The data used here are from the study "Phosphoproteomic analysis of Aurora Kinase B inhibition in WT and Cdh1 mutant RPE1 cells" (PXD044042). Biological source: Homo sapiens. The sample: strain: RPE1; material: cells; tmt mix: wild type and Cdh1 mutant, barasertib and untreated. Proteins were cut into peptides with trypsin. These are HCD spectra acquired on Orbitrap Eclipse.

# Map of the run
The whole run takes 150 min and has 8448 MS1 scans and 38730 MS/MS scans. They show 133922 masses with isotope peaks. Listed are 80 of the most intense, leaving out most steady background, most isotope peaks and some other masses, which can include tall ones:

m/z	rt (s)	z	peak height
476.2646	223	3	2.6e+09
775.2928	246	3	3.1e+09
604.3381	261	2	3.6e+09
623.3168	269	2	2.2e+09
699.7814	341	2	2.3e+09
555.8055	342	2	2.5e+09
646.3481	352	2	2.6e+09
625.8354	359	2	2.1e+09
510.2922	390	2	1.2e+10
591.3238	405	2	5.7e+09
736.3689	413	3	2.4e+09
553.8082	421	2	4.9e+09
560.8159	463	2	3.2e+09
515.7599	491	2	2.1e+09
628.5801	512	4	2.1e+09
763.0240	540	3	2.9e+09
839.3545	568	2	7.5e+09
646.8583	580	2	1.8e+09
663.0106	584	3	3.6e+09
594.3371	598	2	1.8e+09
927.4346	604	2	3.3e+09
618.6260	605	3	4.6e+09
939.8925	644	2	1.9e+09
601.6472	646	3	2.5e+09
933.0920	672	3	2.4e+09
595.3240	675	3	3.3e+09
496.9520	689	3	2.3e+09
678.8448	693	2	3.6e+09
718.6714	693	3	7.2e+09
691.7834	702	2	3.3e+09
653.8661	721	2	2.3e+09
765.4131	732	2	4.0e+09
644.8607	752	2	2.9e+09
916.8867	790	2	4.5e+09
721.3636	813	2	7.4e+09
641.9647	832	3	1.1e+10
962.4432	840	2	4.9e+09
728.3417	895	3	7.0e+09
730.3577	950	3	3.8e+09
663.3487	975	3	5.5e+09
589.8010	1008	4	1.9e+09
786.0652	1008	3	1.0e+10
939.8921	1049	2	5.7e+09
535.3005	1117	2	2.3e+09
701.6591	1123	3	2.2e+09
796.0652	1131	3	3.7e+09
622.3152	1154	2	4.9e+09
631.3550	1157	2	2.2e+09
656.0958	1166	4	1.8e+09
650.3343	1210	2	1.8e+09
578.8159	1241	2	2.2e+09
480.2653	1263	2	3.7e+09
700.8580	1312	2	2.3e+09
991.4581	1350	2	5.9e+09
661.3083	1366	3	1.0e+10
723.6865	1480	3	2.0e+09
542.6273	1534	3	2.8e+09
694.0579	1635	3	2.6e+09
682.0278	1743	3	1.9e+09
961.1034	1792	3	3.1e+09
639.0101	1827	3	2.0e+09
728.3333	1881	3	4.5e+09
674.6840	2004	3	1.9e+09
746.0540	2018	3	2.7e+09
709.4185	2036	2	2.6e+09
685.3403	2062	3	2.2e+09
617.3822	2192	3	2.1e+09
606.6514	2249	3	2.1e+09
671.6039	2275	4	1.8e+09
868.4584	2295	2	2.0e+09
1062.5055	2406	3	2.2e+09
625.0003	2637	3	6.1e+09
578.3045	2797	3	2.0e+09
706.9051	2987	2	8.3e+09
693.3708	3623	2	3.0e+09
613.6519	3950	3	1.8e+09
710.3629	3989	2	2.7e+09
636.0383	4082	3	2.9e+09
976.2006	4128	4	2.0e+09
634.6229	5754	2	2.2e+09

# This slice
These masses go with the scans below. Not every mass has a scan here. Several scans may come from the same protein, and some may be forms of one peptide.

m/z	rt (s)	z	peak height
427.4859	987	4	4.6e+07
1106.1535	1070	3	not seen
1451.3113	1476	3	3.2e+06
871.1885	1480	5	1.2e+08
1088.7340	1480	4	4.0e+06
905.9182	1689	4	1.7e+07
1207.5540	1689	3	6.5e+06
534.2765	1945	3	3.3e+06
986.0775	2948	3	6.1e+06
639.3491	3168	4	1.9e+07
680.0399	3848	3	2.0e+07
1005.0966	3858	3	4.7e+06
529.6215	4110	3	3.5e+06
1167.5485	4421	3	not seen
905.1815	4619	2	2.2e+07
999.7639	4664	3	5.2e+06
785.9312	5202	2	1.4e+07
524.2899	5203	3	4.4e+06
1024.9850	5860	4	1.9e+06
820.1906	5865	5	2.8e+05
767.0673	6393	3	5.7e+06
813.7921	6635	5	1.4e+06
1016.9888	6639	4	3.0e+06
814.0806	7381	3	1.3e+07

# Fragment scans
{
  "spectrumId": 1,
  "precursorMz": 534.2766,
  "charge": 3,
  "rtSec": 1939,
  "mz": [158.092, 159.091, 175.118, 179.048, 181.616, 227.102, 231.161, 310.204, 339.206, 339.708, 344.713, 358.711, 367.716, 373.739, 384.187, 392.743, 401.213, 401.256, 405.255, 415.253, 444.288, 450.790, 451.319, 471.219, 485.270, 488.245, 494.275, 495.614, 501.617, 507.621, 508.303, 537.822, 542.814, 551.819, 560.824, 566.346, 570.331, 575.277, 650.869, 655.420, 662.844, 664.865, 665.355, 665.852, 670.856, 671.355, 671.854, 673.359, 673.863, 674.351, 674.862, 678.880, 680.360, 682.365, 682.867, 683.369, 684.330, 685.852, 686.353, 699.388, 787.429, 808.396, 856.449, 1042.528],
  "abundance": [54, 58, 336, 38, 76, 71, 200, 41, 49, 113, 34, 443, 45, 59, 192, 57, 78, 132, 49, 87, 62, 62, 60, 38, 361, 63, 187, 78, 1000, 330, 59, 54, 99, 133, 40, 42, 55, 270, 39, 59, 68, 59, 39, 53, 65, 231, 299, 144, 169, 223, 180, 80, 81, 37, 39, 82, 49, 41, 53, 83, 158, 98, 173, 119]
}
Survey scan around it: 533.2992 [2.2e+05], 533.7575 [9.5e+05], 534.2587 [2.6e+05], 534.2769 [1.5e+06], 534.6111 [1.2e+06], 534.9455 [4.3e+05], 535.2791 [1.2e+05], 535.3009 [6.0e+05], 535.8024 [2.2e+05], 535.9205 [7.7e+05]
First choice: [TMTpro]-RWS[Phospho]IVSSPER (prob. 99%)
Source protein: Tyrosine-protein phosphatase non-receptor type 13 (PTPN13, Q12923)
Fragment ions:
  158.092 y1-NH3
  159.091 immonium W
  175.118 y1
  227.102 PE internal
  231.161 b1²⁺
  358.711 b3-H3PO4²⁺
  384.187 y3-NH3
  401.213 y3
  415.253 b4-H3PO4²⁺
  471.219 y4-NH3
  488.245 y4
  501.617 prec-H3PO4³⁺
  508.303 b6-H3PO4²⁺
  551.819 b7-H3PO4²⁺
  575.277 y5
  664.865 b9-H3PO4²⁺
  674.351 y6
  787.429 y7
  856.449 y8-H3PO4
  1042.528 y9-H3PO4

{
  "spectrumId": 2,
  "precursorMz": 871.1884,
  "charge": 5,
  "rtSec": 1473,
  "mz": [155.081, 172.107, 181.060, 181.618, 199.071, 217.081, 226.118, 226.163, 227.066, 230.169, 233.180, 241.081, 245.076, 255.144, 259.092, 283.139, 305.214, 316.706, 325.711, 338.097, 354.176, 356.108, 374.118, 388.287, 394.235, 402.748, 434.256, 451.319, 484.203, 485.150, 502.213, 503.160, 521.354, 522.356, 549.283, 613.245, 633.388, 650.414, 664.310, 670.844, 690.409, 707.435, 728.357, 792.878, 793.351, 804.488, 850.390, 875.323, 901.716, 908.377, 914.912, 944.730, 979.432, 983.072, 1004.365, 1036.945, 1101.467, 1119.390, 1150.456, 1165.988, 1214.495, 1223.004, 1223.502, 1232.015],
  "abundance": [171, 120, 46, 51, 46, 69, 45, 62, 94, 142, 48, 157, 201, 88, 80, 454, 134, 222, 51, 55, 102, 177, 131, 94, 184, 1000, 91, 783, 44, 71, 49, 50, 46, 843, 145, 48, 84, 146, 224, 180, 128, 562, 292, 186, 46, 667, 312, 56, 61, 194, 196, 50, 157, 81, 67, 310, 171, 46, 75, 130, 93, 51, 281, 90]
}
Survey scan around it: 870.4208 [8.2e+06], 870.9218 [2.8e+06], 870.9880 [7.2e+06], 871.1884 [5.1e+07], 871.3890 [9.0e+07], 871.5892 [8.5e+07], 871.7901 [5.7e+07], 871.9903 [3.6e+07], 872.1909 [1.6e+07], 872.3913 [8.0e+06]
First choice: EDDEDK[TMTpro]DEDEEDEEDK[TMTpro]EEDEEEDVPGQAK[TMTpro] (prob. 90%)
Source protein: Calreticulin (CALR, P27797)
Fragment ions:
  155.081 PG internal
  217.081 a2
  226.163 y1²⁺
  227.066 b2-H2O
  241.081 EE-H2O internal
  245.076 b2
  259.092 EE internal
  283.139 PGQ internal
  305.214 tag ion
  325.711 y3²⁺
  354.176 PGQA internal
  356.108 EDE-H2O internal
  374.118 EDE internal
  394.235 y5-NH3²⁺
  402.748 y5²⁺
  451.319 y1
  503.160 EDEE internal
  522.356 y2
  633.388 y3-NH3
  650.414 y3
  690.409 y4-NH3
  707.435 y4
  804.488 y5
  901.716 b17³⁺
  944.730 b18³⁺
  983.072 b19³⁺
  1150.456 b23³⁺

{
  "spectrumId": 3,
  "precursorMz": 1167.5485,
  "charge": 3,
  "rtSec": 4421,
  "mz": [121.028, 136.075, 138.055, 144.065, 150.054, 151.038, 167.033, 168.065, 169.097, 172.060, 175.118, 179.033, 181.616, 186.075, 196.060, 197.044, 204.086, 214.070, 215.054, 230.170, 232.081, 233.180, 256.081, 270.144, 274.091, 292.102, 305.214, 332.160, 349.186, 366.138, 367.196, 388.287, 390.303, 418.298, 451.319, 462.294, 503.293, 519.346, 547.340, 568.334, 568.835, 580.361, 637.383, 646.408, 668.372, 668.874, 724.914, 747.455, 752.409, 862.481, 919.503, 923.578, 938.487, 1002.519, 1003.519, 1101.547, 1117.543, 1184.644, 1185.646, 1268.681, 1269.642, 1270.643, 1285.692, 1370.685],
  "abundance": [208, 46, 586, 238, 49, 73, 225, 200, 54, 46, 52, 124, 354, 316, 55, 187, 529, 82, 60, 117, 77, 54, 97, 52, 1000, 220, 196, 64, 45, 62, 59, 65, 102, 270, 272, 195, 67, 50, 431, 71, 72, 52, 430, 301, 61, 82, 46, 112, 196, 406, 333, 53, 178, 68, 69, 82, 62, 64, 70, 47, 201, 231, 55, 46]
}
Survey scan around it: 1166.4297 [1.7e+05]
First choice: [TMTpro]-AK[TMTpro]DPDAELAC[Carbamidomethyl]SMQY[Phospho]DDQELEQLSR (prob. 80%) / [TMTpro]-AK[TMTpro]DPDAELAC[Carbamidomethyl]S[Phospho]MQYDDQELEQLSR (prob. 10%)
Source protein: Lateral signaling target protein 2 homolog (ZFYVE28, Q9HCC9)
Fragment ions under the best match:
  136.075 immonium Y
  175.118 y1
  305.214 tag ion
  462.294 b3²⁺
  503.293 y4
  568.334 b5²⁺
  568.835 b5²⁺+i
  668.372 b7²⁺
  668.874 b7²⁺+i
  724.914 b8²⁺
  923.578 b3
  1002.519 y8
  1003.519 y8+i
  1117.543 y9

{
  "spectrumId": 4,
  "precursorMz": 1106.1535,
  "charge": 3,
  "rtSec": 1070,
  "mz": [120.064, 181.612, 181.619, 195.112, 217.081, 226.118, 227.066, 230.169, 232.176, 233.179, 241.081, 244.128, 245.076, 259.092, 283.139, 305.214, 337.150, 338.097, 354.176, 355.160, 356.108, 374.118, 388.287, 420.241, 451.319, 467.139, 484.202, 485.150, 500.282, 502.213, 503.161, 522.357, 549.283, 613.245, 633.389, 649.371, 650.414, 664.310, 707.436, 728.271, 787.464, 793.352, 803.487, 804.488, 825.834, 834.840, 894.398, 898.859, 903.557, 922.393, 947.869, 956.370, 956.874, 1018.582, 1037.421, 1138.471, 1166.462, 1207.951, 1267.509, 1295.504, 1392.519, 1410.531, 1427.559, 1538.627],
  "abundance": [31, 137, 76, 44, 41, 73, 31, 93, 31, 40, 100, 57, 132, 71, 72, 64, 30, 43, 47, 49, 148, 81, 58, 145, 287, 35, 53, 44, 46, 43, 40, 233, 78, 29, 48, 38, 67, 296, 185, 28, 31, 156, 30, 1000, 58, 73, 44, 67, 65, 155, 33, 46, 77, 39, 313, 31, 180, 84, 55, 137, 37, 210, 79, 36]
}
Against scan 2, the neutral mass is about 1035.47 Da lighter. Recurring here: that scan's y1, y2, y3, y4 and y5.
First choice: DEDEEDEEDK[TMTpro]EEDEEEDVPGQAK[TMTpro] (prob. 95%)
Source protein: Calreticulin (CALR, P27797)
Fragment ions:
  217.081 a2
  227.066 b2-H2O
  245.076 b2
  283.139 PGQ internal
  305.214 tag ion
  354.176 PGQA internal
  356.108 EDE-H2O internal
  374.118 EDE internal
  451.319 y1
  503.161 EDEE internal
  522.357 y2
  633.389 y3-NH3
  650.414 y3
  707.436 y4
  787.464 y5-NH3
  804.488 y5
  898.859 b12²⁺
  903.557 y6
  956.370 b13²⁺
  956.874 b13²⁺+i
  1018.582 y7
  1538.627 b10

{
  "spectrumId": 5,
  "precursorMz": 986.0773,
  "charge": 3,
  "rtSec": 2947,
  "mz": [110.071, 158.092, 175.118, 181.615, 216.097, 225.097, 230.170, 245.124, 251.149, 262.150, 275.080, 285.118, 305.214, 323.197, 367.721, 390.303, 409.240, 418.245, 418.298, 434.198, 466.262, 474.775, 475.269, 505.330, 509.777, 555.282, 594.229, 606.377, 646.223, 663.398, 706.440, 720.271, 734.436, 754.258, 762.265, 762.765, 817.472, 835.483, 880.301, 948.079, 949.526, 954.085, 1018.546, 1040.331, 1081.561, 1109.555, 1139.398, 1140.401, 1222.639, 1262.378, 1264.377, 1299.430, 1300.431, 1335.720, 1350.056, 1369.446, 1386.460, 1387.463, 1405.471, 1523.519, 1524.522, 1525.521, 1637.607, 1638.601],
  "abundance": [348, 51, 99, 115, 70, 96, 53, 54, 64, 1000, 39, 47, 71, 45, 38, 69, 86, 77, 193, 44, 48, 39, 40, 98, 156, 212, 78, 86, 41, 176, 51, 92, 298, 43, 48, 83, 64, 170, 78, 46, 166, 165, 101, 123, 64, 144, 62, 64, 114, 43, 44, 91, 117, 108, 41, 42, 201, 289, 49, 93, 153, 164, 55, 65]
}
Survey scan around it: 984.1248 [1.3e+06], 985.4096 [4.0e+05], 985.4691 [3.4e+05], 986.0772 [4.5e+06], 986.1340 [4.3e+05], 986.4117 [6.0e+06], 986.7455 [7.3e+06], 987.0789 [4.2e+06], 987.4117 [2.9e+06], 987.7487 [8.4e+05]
First choice: [TMTpro]-LSTGATNC[Carbamidomethyl]LLHSC[Carbamidomethyl]VC[Carbamidomethyl]C[Carbamidomethyl]GS[Phospho]C[Carbamidomethyl]GDSR (prob. 99%)
Source protein: Lateral signaling target protein 2 homolog (ZFYVE28, Q9HCC9)
Fragment ions:
  110.071 immonium H
  158.092 y1-NH3
  175.118 y1
  216.097 TN internal
  225.097 HS internal
  245.124 y2-NH3
  251.149 LH internal
  262.150 y2
  275.080 NC[Carbamidomethyl] internal
  305.214 tag ion
  390.303 a1
  418.298 b1
  434.198 y4
  505.330 b2
  594.229 y5
  606.377 b3
  663.398 b4
  706.440 a5
  720.271 y7-H3PO4
  734.436 b5
  762.265 y13-H3PO4²⁺
  762.765 y13-H3PO4²⁺+i
  817.472 b6-H2O
  835.483 b6
  880.301 y8-H3PO4
  949.526 b7
  1040.331 y9-H3PO4
  1081.561 a8
  1109.555 b8
  1139.398 y10-H3PO4
  1140.401 y10-H3PO4+i
  1222.639 b9
  1299.430 y11-H3PO4
  1300.431 y11-H3PO4+i
  1335.720 b10
  1386.460 y12-H3PO4
  1387.463 y12-H3PO4+i
  1523.519 y13-H3PO4
  1524.522 y13-H3PO4+i
  1525.521 y13-H3PO4+2i

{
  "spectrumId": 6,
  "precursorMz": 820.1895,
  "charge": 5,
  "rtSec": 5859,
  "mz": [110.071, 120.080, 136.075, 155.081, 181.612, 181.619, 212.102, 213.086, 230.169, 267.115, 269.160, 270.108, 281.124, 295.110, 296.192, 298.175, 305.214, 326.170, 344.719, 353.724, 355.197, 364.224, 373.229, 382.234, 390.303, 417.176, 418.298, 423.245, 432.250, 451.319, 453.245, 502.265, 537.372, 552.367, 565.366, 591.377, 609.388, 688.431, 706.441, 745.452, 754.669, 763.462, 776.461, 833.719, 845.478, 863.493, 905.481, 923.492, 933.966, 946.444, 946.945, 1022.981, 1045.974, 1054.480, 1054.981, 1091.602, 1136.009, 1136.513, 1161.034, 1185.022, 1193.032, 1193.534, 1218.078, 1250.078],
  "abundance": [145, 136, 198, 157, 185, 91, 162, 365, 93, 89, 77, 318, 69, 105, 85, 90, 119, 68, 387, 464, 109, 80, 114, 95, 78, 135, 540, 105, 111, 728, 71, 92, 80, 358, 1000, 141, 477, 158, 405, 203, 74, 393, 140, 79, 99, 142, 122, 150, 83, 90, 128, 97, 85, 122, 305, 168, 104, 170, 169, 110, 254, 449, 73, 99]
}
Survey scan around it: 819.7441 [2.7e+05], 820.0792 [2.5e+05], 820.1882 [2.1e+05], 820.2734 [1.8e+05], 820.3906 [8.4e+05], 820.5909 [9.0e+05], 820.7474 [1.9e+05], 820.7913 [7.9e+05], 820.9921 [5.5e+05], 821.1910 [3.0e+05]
First choice: [TMTpro]-LFPNSLDQTDM[Oxidation]HGDSEYNIM[Oxidation]FGPDIC[Carbamidomethyl]GPGTK[TMTpro] (prob. 99%)
Source protein: Calreticulin (CALR, P27797)
Fragment ions:
  110.071 immonium H
  120.080 immonium F
  136.075 immonium Y
  155.081 GP internal
  212.102 PN internal
  213.086 PD internal
  267.115 M[Oxidation]F-CO internal
  270.108 GPD internal
  295.110 M[Oxidation]F internal
  296.192 y3-H2O²⁺
  305.214 tag ion
  326.170 PDI internal
  344.719 y4-H2O²⁺
  353.724 y4²⁺
  373.229 y5-H2O²⁺
  382.234 y5²⁺
  390.303 a1
  417.176 FGPD internal
  418.298 b1
  451.319 y1
  453.245 y6-H2O²⁺
  537.372 a2
  552.367 y2
  565.366 b2
  591.377 y3-H2O
  609.388 y3
  688.431 y4-H2O
  706.441 y4
  745.452 y5-H2O
  763.462 y5
  776.461 b4
  845.478 b5-H2O
  863.493 b5
  905.481 y6-H2O
  923.492 y6
  946.444 b14²⁺
  946.945 b14²⁺+i
  1045.974 b16-NH3²⁺
  1054.480 b16²⁺
  1091.602 b7
  1136.009 b17²⁺
  1136.513 b17²⁺+i
  1161.034 y18²⁺
  1193.032 b18²⁺
  1193.534 b18²⁺+i

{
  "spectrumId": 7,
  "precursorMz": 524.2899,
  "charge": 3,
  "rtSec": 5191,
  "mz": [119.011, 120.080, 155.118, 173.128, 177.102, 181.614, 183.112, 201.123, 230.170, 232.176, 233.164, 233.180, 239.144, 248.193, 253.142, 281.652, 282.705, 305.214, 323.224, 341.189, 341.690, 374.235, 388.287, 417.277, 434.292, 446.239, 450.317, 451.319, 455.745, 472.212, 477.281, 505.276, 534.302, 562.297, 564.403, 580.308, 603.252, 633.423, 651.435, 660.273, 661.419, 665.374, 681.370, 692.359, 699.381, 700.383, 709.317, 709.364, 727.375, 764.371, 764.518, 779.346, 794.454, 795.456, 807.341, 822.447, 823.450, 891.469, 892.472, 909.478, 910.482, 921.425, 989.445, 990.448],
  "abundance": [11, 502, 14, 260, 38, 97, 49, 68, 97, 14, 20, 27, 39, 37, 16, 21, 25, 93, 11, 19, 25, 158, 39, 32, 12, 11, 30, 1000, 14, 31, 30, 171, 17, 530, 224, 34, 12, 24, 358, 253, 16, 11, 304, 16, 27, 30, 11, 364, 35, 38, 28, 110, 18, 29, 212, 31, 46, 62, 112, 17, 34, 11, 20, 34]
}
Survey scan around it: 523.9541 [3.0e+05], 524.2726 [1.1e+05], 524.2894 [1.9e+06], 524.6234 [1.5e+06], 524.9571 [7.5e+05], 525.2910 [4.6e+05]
First choice: [TMTpro]-S[Phospho]MGFLSIK[TMTpro] (prob. 99%)
Source protein: Tyrosine-protein phosphatase non-receptor type 13 (PTPN13, Q12923)
Fragment ions:
  120.080 immonium F
  173.128 LS-CO internal
  183.112 LS-H2O internal
  201.123 LS internal
  282.705 y2²⁺
  305.214 tag ion
  434.292 y1-NH3
  451.319 y1
  472.212 b1
  505.276 b2-H3PO4
  562.297 b3-H3PO4
  564.403 y2
  603.252 b2
  633.423 y3-H2O
  651.435 y3
  660.273 b3
  709.364 b4-H3PO4
  764.518 y4
  779.346 a4
  807.341 b4
  822.447 b5-H3PO4
  909.478 b6-H3PO4
  989.445 b6-H2O

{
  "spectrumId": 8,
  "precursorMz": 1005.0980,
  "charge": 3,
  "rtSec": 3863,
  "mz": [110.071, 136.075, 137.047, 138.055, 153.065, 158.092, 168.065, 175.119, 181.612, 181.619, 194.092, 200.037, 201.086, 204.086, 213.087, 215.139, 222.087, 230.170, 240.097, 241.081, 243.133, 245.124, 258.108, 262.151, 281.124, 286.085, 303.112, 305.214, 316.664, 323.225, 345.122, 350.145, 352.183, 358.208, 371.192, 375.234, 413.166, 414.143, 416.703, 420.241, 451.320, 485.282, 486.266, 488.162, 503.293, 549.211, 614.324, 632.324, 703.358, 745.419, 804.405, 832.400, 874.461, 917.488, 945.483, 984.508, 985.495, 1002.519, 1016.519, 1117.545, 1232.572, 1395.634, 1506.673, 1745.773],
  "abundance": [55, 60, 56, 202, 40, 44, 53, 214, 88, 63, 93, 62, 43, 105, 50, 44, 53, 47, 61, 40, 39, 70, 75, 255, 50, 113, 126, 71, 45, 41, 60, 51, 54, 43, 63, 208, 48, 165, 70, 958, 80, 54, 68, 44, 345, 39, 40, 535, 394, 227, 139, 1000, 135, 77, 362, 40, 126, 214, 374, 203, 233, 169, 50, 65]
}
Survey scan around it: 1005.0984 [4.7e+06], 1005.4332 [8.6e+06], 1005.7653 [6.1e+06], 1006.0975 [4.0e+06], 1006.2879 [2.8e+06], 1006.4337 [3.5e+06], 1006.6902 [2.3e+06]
First choice: [TMTpro]-DPDAELAC[Carbamidomethyl]S[Phospho]M[Oxidation]QYDDQELEQLSR (prob. 99%)
Source protein: Lateral signaling target protein 2 homolog (ZFYVE28, Q9HCC9)
Fragment ions:
  136.075 immonium Y
  158.092 y1-NH3
  175.119 y1
  201.086 AE internal
  213.087 PD internal
  215.139 EL-CO internal
  240.097 QE-H2O internal
  243.133 EL internal
  245.124 y2-NH3
  258.108 QE internal
  262.151 y2
  305.214 tag ion
  358.208 y3-NH3
  371.192 QEL internal
  375.234 y3
  413.166 PDAE internal
  420.241 b1
  485.282 y4-H2O
  486.266 y4-NH3
  488.162 DDQE internal
  503.293 y4
  614.324 y5-H2O
  632.324 b3
  703.358 b4
  745.419 y6
  804.405 a5
  832.400 b5
  874.461 y7
  917.488 a6
  945.483 b6
  984.508 y8-H2O
  985.495 y8-NH3
  1002.519 y8
  1016.519 b7
  1117.545 y9
  1232.572 y10
  1395.634 y11
  1506.673 y12-NH3

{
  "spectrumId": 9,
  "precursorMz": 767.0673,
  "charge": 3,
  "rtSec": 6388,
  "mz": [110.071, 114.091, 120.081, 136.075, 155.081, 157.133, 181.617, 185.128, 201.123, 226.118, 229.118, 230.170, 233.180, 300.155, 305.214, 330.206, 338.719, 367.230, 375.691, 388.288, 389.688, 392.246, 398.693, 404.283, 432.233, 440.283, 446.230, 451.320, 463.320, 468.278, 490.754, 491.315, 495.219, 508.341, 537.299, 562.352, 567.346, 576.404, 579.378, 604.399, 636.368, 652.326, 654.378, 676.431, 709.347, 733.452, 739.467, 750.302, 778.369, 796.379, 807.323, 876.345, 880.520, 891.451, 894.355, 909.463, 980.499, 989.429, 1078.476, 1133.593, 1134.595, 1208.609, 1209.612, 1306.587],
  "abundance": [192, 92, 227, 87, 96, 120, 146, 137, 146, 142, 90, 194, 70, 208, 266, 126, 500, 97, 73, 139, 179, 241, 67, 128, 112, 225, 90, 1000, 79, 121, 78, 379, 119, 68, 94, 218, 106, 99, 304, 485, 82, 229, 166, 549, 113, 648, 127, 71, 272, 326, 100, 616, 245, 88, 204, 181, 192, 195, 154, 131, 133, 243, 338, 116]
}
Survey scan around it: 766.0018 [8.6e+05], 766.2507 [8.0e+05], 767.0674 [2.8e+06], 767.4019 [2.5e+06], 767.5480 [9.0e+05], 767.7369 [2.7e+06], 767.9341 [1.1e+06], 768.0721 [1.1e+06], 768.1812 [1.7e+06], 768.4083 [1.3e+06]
First choice: [TMTpro]-YS[Phospho]DGSIALDIFGPQK[TMTpro] (prob. 99%)
Source protein: Tyrosine-protein phosphatase non-receptor type 13 (PTPN13, Q12923)
Fragment ions:
  120.081 immonium F
  136.075 immonium Y
  155.081 GP internal
  157.133 IA-CO internal
  185.128 IA internal
  201.123 SI internal
  226.118 PQ internal
  229.118 LD internal
  300.155 ALD internal
  305.214 tag ion
  330.206 y3-NH3²⁺
  338.719 y3²⁺
  367.230 y4²⁺
  440.283 a1
  451.320 y1
  468.278 b1
  537.299 b2-H3PO4
  562.352 y2-NH3
  579.378 y2
  652.326 b3-H3PO4
  676.431 y3
  709.347 b4-H3PO4
  733.452 y4
  750.302 b3
  796.379 b5-H3PO4
  807.323 b4
  876.345 b5-H2O
  880.520 y5
  894.355 b5
  909.463 b6-H3PO4
  980.499 b7-H3PO4
  989.429 b6-H2O
  1078.476 b7
  1208.609 b9-H3PO4
  1209.612 b9-H3PO4+i
  1306.587 b9

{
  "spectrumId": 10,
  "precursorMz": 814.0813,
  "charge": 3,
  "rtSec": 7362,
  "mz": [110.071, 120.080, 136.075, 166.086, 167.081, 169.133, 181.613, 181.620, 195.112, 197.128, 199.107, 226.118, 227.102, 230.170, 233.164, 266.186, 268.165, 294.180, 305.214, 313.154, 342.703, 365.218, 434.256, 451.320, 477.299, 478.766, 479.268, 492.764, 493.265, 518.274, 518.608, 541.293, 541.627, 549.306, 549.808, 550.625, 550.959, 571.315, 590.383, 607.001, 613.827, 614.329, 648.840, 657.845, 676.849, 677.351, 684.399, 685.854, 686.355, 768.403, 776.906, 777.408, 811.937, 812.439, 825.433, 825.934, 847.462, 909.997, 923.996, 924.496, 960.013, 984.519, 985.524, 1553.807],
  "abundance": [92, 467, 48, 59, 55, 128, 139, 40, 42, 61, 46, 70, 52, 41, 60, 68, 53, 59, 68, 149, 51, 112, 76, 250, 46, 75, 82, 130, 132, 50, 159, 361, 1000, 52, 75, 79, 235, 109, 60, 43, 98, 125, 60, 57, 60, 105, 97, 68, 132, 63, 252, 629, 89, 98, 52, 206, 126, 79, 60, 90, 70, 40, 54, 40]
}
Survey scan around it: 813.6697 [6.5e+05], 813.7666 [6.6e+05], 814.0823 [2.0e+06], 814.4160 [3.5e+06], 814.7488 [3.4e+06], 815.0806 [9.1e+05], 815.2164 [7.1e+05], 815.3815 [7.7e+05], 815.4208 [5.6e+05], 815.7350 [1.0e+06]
First choice: [TMTpro]-EHLYHLESGLS[Phospho]PPVAIFF (prob. 80%) / [TMTpro]-EHLYHLES[Phospho]GLSPPVAIFF (prob. 15%)
Source protein: MYG1 exonuclease (MYG1, Q9HB07)
Fragment ions under the best match:
  110.071 immonium H
  120.080 immonium F
  136.075 immonium Y
  166.086 y1
  268.165 PVA internal
  294.180 PPV internal
  305.214 tag ion
  313.154 y2
  342.703 b3²⁺
  365.218 PPVA internal
  434.256 b1
  479.268 y4-H2O
  492.764 b5²⁺
  493.265 b5²⁺+i
  549.306 b6²⁺
  571.315 b2
  613.827 b7²⁺
  614.329 b7²⁺+i
  676.849 b9-H2O²⁺
  684.399 b3
  685.854 b9²⁺
  776.906 b11-H3PO4²⁺
  825.433 b12-H3PO4²⁺
  847.462 b4
  984.519 b5

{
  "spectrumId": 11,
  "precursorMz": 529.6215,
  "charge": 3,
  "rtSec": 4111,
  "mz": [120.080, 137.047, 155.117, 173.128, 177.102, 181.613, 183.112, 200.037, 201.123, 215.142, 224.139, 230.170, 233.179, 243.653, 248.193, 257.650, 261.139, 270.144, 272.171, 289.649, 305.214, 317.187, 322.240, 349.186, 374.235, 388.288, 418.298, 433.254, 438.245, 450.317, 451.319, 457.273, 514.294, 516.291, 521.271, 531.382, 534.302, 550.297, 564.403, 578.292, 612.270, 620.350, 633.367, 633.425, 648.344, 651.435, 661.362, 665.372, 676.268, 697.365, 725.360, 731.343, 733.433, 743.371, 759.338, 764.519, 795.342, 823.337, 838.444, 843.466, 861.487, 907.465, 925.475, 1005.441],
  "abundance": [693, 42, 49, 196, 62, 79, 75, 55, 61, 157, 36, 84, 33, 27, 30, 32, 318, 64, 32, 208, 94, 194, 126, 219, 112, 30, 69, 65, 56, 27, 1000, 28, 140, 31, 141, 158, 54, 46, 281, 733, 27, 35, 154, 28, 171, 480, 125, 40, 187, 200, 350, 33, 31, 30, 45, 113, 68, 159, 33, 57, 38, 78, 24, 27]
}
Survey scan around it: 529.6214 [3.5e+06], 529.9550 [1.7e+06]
Compared with scan 7, this peptide measures about 15.99 Da heavier. Recurring here: that scan's y1, y2, y3 and y4. Shifted by that mass: that scan's b3 to 676.268, b4 to 823.337.
First choice: [TMTpro]-S[Phospho]M[Oxidation]GFLSIK[TMTpro] (prob. 99%)
Source protein: Tyrosine-protein phosphatase non-receptor type 13 (PTPN13, Q12923)
Fragment ions:
  120.080 immonium F
  173.128 LS-CO internal
  183.112 LS-H2O internal
  201.123 LS internal
  305.214 tag ion
  451.319 y1
  521.271 b2-H3PO4
  564.403 y2
  578.292 b3-H3PO4
  612.270 b3-CH4SO
  633.425 y3-H2O
  651.435 y3
  676.268 b3
  725.360 b4-H3PO4
  759.338 b4-CH4SO
  764.519 y4
  795.342 a4
  823.337 b4
  838.444 b5-H3PO4
  925.475 b6-H3PO4
  1005.441 b6-H2O

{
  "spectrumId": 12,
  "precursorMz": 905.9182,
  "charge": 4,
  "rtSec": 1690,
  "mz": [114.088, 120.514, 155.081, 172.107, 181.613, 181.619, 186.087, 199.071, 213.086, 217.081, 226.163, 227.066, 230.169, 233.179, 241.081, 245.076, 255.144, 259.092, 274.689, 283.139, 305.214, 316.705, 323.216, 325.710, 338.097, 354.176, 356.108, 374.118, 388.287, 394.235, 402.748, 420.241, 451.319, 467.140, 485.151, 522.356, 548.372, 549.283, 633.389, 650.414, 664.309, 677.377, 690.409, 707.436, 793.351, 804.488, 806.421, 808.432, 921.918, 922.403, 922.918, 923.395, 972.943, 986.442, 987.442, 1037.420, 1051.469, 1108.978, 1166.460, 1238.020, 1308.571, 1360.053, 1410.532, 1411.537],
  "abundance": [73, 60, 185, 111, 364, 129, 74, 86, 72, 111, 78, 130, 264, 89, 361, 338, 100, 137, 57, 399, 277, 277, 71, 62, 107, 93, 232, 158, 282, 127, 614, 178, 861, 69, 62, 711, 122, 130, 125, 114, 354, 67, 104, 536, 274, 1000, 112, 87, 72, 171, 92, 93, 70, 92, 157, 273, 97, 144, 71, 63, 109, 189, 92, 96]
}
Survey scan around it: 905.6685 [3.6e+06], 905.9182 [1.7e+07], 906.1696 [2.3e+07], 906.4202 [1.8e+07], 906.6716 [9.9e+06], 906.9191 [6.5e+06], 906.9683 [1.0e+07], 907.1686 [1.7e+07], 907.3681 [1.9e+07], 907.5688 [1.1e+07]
Against scan 4, the neutral mass is about 304.21 Da heavier. The peaks in common include scan 4's y1, y2, y3, y4 and y5. Shifted by that mass: that scan's b2 to 549.283.
First choice: [TMTpro]-DEDEEDEEDK[TMTpro]EEDEEEDVPGQAK[TMTpro] (prob. 99%)
Source protein: Calreticulin (CALR, P27797)
Fragment ions:
  155.081 PG internal
  186.087 GQ internal
  217.081 ED-CO internal
  226.163 y1²⁺
  227.066 ED-H2O internal
  241.081 EE-H2O internal
  245.076 ED internal
  259.092 EE internal
  283.139 PGQ internal
  305.214 tag ion
  325.710 y3²⁺
  354.176 PGQA internal
  356.108 EDE-H2O internal
  374.118 EDE internal
  394.235 y5-NH3²⁺
  402.748 y5²⁺
  420.241 b1
  451.319 y1
  522.356 y2
  549.283 b2
  633.389 y3-NH3
  650.414 y3
  664.309 b3
  677.377 EDK[TMTpro] internal
  690.409 y4-NH3
  707.436 y4
  793.351 b4
  804.488 y5
  806.421 EEDK[TMTpro] internal
  921.918 b10²⁺
  986.442 b11²⁺
  1037.420 b6
  1166.460 b7
  1410.532 b9
  1411.537 b9+i

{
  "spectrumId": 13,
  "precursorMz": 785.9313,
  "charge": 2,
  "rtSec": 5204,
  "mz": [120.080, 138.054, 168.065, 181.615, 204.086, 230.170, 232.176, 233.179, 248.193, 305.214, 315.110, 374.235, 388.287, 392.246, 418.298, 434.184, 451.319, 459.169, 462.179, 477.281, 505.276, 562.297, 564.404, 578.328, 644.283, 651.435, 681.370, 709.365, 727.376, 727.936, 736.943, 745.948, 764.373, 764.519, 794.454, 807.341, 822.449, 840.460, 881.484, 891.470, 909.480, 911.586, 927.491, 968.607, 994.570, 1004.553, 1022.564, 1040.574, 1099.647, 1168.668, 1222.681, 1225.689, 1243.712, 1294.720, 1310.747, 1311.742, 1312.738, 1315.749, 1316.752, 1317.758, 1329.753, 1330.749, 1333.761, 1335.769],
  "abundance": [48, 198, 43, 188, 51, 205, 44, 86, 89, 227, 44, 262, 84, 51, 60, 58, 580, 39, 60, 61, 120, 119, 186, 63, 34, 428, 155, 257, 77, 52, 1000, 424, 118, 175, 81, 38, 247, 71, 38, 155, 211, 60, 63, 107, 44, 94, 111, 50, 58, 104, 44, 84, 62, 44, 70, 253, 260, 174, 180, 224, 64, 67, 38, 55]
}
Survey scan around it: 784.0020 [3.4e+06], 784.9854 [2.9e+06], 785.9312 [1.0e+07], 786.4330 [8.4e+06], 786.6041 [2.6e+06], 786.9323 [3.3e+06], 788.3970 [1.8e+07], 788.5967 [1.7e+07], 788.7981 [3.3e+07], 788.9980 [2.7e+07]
Same neutral mass as scan 7, at another charge and at about the same time. The peaks in common include scan 7's b4, y1, y2, y3 and y4.
First choice: [TMTpro]-S[Phospho]MGFLSIK[TMTpro] (prob. 99%)
Source protein: Tyrosine-protein phosphatase non-receptor type 13 (PTPN13, Q12923)
Fragment ions:
  120.080 immonium F
  305.214 tag ion
  451.319 y1
  505.276 b2-H3PO4
  562.297 b3-H3PO4
  564.404 y2
  651.435 y3
  709.365 b4-H3PO4
  736.943 prec-H3PO4²⁺
  764.519 y4
  807.341 b4
  822.449 b5-H3PO4
  909.480 b6-H3PO4
  911.586 y5
  968.607 y6
  1022.564 b7-H3PO4
  1099.647 y7

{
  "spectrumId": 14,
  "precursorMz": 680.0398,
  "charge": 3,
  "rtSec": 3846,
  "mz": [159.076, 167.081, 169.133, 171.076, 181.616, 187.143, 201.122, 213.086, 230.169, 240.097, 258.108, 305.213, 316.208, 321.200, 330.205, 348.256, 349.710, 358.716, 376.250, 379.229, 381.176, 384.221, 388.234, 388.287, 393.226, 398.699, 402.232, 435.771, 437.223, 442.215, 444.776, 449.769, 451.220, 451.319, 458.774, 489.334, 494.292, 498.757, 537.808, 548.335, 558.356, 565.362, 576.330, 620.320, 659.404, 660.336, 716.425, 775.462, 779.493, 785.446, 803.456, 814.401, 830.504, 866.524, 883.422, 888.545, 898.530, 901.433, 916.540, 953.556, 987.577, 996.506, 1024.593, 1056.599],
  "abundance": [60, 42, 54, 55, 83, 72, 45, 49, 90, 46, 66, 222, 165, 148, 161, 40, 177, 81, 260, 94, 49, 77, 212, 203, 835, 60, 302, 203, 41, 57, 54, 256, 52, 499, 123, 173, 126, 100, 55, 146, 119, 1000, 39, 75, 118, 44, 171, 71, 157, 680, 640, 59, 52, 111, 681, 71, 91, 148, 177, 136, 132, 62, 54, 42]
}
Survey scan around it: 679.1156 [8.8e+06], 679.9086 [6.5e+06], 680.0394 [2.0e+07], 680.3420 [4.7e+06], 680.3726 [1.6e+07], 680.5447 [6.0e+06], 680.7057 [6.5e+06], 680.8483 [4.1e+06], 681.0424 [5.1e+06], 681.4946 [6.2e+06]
First choice: [TMTpro]-AIS[Phospho]TGSLASSTLNK[TMTpro] (prob. 90%) / [TMTpro]-AIST[Phospho]GSLASSTLNK[TMTpro] (prob. 10%)
Source protein: Tyrosine-protein phosphatase non-receptor type 13 (PTPN13, Q12923)
Fragment ions under the best match:
  159.076 TG internal
  201.122 SL internal
  305.213 tag ion
  348.256 a1
  376.250 b1
  451.319 y1
  489.334 b2
  548.335 y2-NH3
  558.356 b3-H3PO4
  565.362 y2
  659.404 b4-H3PO4
  716.425 b5-H3PO4
  779.493 y4
  803.456 b6-H3PO4
  814.401 b5
  866.524 y5
  883.422 b6-H2O
  901.433 b6
  916.540 b7-H3PO4
  953.556 y6
  987.577 b8-H3PO4
  996.506 b7-H2O
  1024.593 y7

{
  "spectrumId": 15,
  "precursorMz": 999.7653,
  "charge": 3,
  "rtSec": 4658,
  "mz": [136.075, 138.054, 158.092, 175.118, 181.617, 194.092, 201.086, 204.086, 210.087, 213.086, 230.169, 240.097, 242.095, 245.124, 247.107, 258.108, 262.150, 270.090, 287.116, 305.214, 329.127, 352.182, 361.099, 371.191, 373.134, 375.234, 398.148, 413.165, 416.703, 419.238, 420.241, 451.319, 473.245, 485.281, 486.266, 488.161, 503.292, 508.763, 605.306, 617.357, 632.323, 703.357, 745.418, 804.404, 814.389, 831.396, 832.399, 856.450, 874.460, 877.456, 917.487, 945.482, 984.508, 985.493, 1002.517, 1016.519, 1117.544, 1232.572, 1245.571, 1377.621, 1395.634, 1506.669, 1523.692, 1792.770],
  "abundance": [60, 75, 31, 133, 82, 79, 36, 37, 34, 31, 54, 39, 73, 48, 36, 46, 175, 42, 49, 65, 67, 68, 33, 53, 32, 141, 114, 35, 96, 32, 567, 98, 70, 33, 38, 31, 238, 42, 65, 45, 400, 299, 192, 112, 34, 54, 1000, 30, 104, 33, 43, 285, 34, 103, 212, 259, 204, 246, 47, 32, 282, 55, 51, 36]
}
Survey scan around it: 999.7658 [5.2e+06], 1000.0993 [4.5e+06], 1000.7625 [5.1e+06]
Against scan 8, this peptide measures about 16.00 Da lighter. The peaks in common include that scan's y3, y4, y6, y7, y8, y9, y10 and y11.
First choice: [TMTpro]-DPDAELAC[Carbamidomethyl]S[Phospho]MQYDDQELEQLSR (prob. 99%)
Source protein: Lateral signaling target protein 2 homolog (ZFYVE28, Q9HCC9)
Fragment ions:
  136.075 immonium Y
  158.092 y1-NH3
  175.118 y1
  201.086 AE internal
  213.086 PD internal
  240.097 QE-H2O internal
  245.124 y2-NH3
  258.108 QE internal
  262.150 y2
  305.214 tag ion
  371.191 QEL internal
  373.134 DQE internal
  375.234 y3
  413.165 PDAE internal
  420.241 b1
  485.281 y4-H2O
  486.266 y4-NH3
  488.161 DDQE internal
  503.292 y4
  632.323 b3
  703.357 b4
  745.418 y6
  804.404 a5
  814.389 b5-H2O
  832.399 b5
  856.450 y7-H2O
  874.460 y7
  917.487 a6
  945.482 b6
  984.508 y8-H2O
  985.493 y8-NH3
  1002.517 y8
  1016.519 b7
  1117.544 y9
  1232.572 y10
  1245.571 b9-H3PO4
  1377.621 y11-H2O
  1395.634 y11
  1506.669 y12-NH3
  1523.692 y12

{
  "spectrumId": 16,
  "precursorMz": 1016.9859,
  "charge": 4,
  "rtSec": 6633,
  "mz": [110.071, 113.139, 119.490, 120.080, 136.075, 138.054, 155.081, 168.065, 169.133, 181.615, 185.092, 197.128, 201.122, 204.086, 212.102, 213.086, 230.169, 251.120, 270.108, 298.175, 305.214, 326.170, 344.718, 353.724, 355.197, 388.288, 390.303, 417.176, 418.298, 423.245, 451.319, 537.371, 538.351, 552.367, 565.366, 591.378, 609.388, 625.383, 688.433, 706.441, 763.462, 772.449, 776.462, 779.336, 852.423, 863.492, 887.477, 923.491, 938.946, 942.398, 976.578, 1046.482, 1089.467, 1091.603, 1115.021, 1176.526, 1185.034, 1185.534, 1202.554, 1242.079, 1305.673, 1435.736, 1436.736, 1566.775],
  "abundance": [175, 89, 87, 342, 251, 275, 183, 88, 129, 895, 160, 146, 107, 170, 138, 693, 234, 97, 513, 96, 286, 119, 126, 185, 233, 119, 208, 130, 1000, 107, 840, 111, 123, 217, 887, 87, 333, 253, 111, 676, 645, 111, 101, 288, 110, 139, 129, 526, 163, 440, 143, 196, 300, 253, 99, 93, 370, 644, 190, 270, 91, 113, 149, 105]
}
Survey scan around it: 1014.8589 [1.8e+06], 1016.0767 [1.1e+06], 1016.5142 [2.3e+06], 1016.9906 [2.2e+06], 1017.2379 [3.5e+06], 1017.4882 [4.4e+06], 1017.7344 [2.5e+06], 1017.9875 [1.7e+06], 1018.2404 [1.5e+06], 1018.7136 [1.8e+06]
Against scan 6, the neutral mass is about 32.00 Da lighter. Recurring here: that scan's b7, y1, y2, y3, y4, y4²⁺, y5 and y6.
First choice: [TMTpro]-LFPNSLDQTDMHGDSEYNIMFGPDIC[Carbamidomethyl]GPGTK[TMTpro] (prob. 99%)
Source protein: Calreticulin (CALR, P27797)
Fragment ions:
  110.071 immonium H
  120.080 immonium F
  136.075 immonium Y
  155.081 GP internal
  185.092 PD-CO internal
  201.122 SL internal
  212.102 PN internal
  213.086 PD internal
  270.108 GPD internal
  305.214 tag ion
  326.170 PDI internal
  344.718 y4-H2O²⁺
  353.724 y4²⁺
  390.303 a1
  417.176 FGPD internal
  418.298 b1
  451.319 y1
  537.371 a2
  552.367 y2
  565.366 b2
  591.378 y3-H2O
  609.388 y3
  688.433 y4-H2O
  706.441 y4
  763.462 y5
  776.462 b4
  852.423 b12²⁺
  863.492 b5
  923.491 y6
  976.578 b6
  1046.482 b16²⁺
  1091.603 b7
  1176.526 b18-NH3²⁺
  1185.034 b18²⁺
  1185.534 b18²⁺+i
  1305.673 y10
  1435.736 b10
  1436.736 b10+i
  1566.775 b11

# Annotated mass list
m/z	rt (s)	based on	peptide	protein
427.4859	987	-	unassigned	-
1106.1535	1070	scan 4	DEDEEDEEDK[TMTpro]EEDEEEDVPGQAK[TMTpro]	CALR
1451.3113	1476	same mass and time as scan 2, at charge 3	EDDEDK[TMTpro]DEDEEDEEDK[TMTpro]EEDEEEDVPGQAK[TMTpro]	CALR
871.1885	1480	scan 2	EDDEDK[TMTpro]DEDEEDEEDK[TMTpro]EEDEEEDVPGQAK[TMTpro]	CALR
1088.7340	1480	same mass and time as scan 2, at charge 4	EDDEDK[TMTpro]DEDEEDEEDK[TMTpro]EEDEEEDVPGQAK[TMTpro]	CALR
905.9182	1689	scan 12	[TMTpro]-DEDEEDEEDK[TMTpro]EEDEEEDVPGQAK[TMTpro]	CALR
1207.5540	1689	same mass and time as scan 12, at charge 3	[TMTpro]-DEDEEDEEDK[TMTpro]EEDEEEDVPGQAK[TMTpro]	CALR
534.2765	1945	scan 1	[TMTpro]-RWS[Phospho]IVSSPER	PTPN13
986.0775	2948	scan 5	[TMTpro]-LSTGATNC[Carbamidomethyl]LLHSC[Carbamidomethyl]VC[Carbamidomethyl]C[Carbamidomethyl]GS[Phospho]C[Carbamidomethyl]GDSR	ZFYVE28
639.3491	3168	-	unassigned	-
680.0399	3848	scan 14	[TMTpro]-AIS[Phospho]TGSLASSTLNK[TMTpro] (site uncertain)	PTPN13
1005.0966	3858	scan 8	[TMTpro]-DPDAELAC[Carbamidomethyl]S[Phospho]M[Oxidation]QYDDQELEQLSR	ZFYVE28
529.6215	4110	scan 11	[TMTpro]-S[Phospho]M[Oxidation]GFLSIK[TMTpro]	PTPN13
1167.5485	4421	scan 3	[TMTpro]-AK[TMTpro]DPDAELAC[Carbamidomethyl]SMQY[Phospho]DDQELEQLSR (site uncertain)	ZFYVE28
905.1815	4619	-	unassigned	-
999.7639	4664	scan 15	[TMTpro]-DPDAELAC[Carbamidomethyl]S[Phospho]MQYDDQELEQLSR	ZFYVE28
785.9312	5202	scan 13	[TMTpro]-S[Phospho]MGFLSIK[TMTpro]	PTPN13
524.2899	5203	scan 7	[TMTpro]-S[Phospho]MGFLSIK[TMTpro]	PTPN13
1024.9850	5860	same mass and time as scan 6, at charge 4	[TMTpro]-LFPNSLDQTDM[Oxidation]HGDSEYNIM[Oxidation]FGPDIC[Carbamidomethyl]GPGTK[TMTpro]	CALR
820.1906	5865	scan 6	[TMTpro]-LFPNSLDQTDM[Oxidation]HGDSEYNIM[Oxidation]FGPDIC[Carbamidomethyl]GPGTK[TMTpro]	CALR
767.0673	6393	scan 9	[TMTpro]-YS[Phospho]DGSIALDIFGPQK[TMTpro]	PTPN13
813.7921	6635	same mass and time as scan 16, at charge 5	[TMTpro]-LFPNSLDQTDMHGDSEYNIMFGPDIC[Carbamidomethyl]GPGTK[TMTpro]	CALR
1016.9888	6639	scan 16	[TMTpro]-LFPNSLDQTDMHGDSEYNIMFGPDIC[Carbamidomethyl]GPGTK[TMTpro]	CALR
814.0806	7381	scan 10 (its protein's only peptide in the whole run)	[TMTpro]-EHLYHLESGLS[Phospho]PPVAIFF (site uncertain)	MYG1 (rests on one peptide)

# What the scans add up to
- Scans 1, 7, 9, 11, 13 and 14: 4 peptides of Tyrosine-protein phosphatase non-receptor type 13 (PTPN13, Q12923). These scans cover residues 240-247, 344-358, 906-919 and 1080-1089 of its 2485 residues.
- Scans 2, 4, 6, 12 and 16: 3 peptides of Calreticulin (CALR, P27797). These scans cover residues 112-142 and 386-414 of its 417 residues.
- Scans 3, 5, 8 and 15: 3 peptides of Lateral signaling target protein 2 homolog (ZFYVE28, Q9HCC9). These scans cover residues 324-347 and 552-574 of its 887 residues.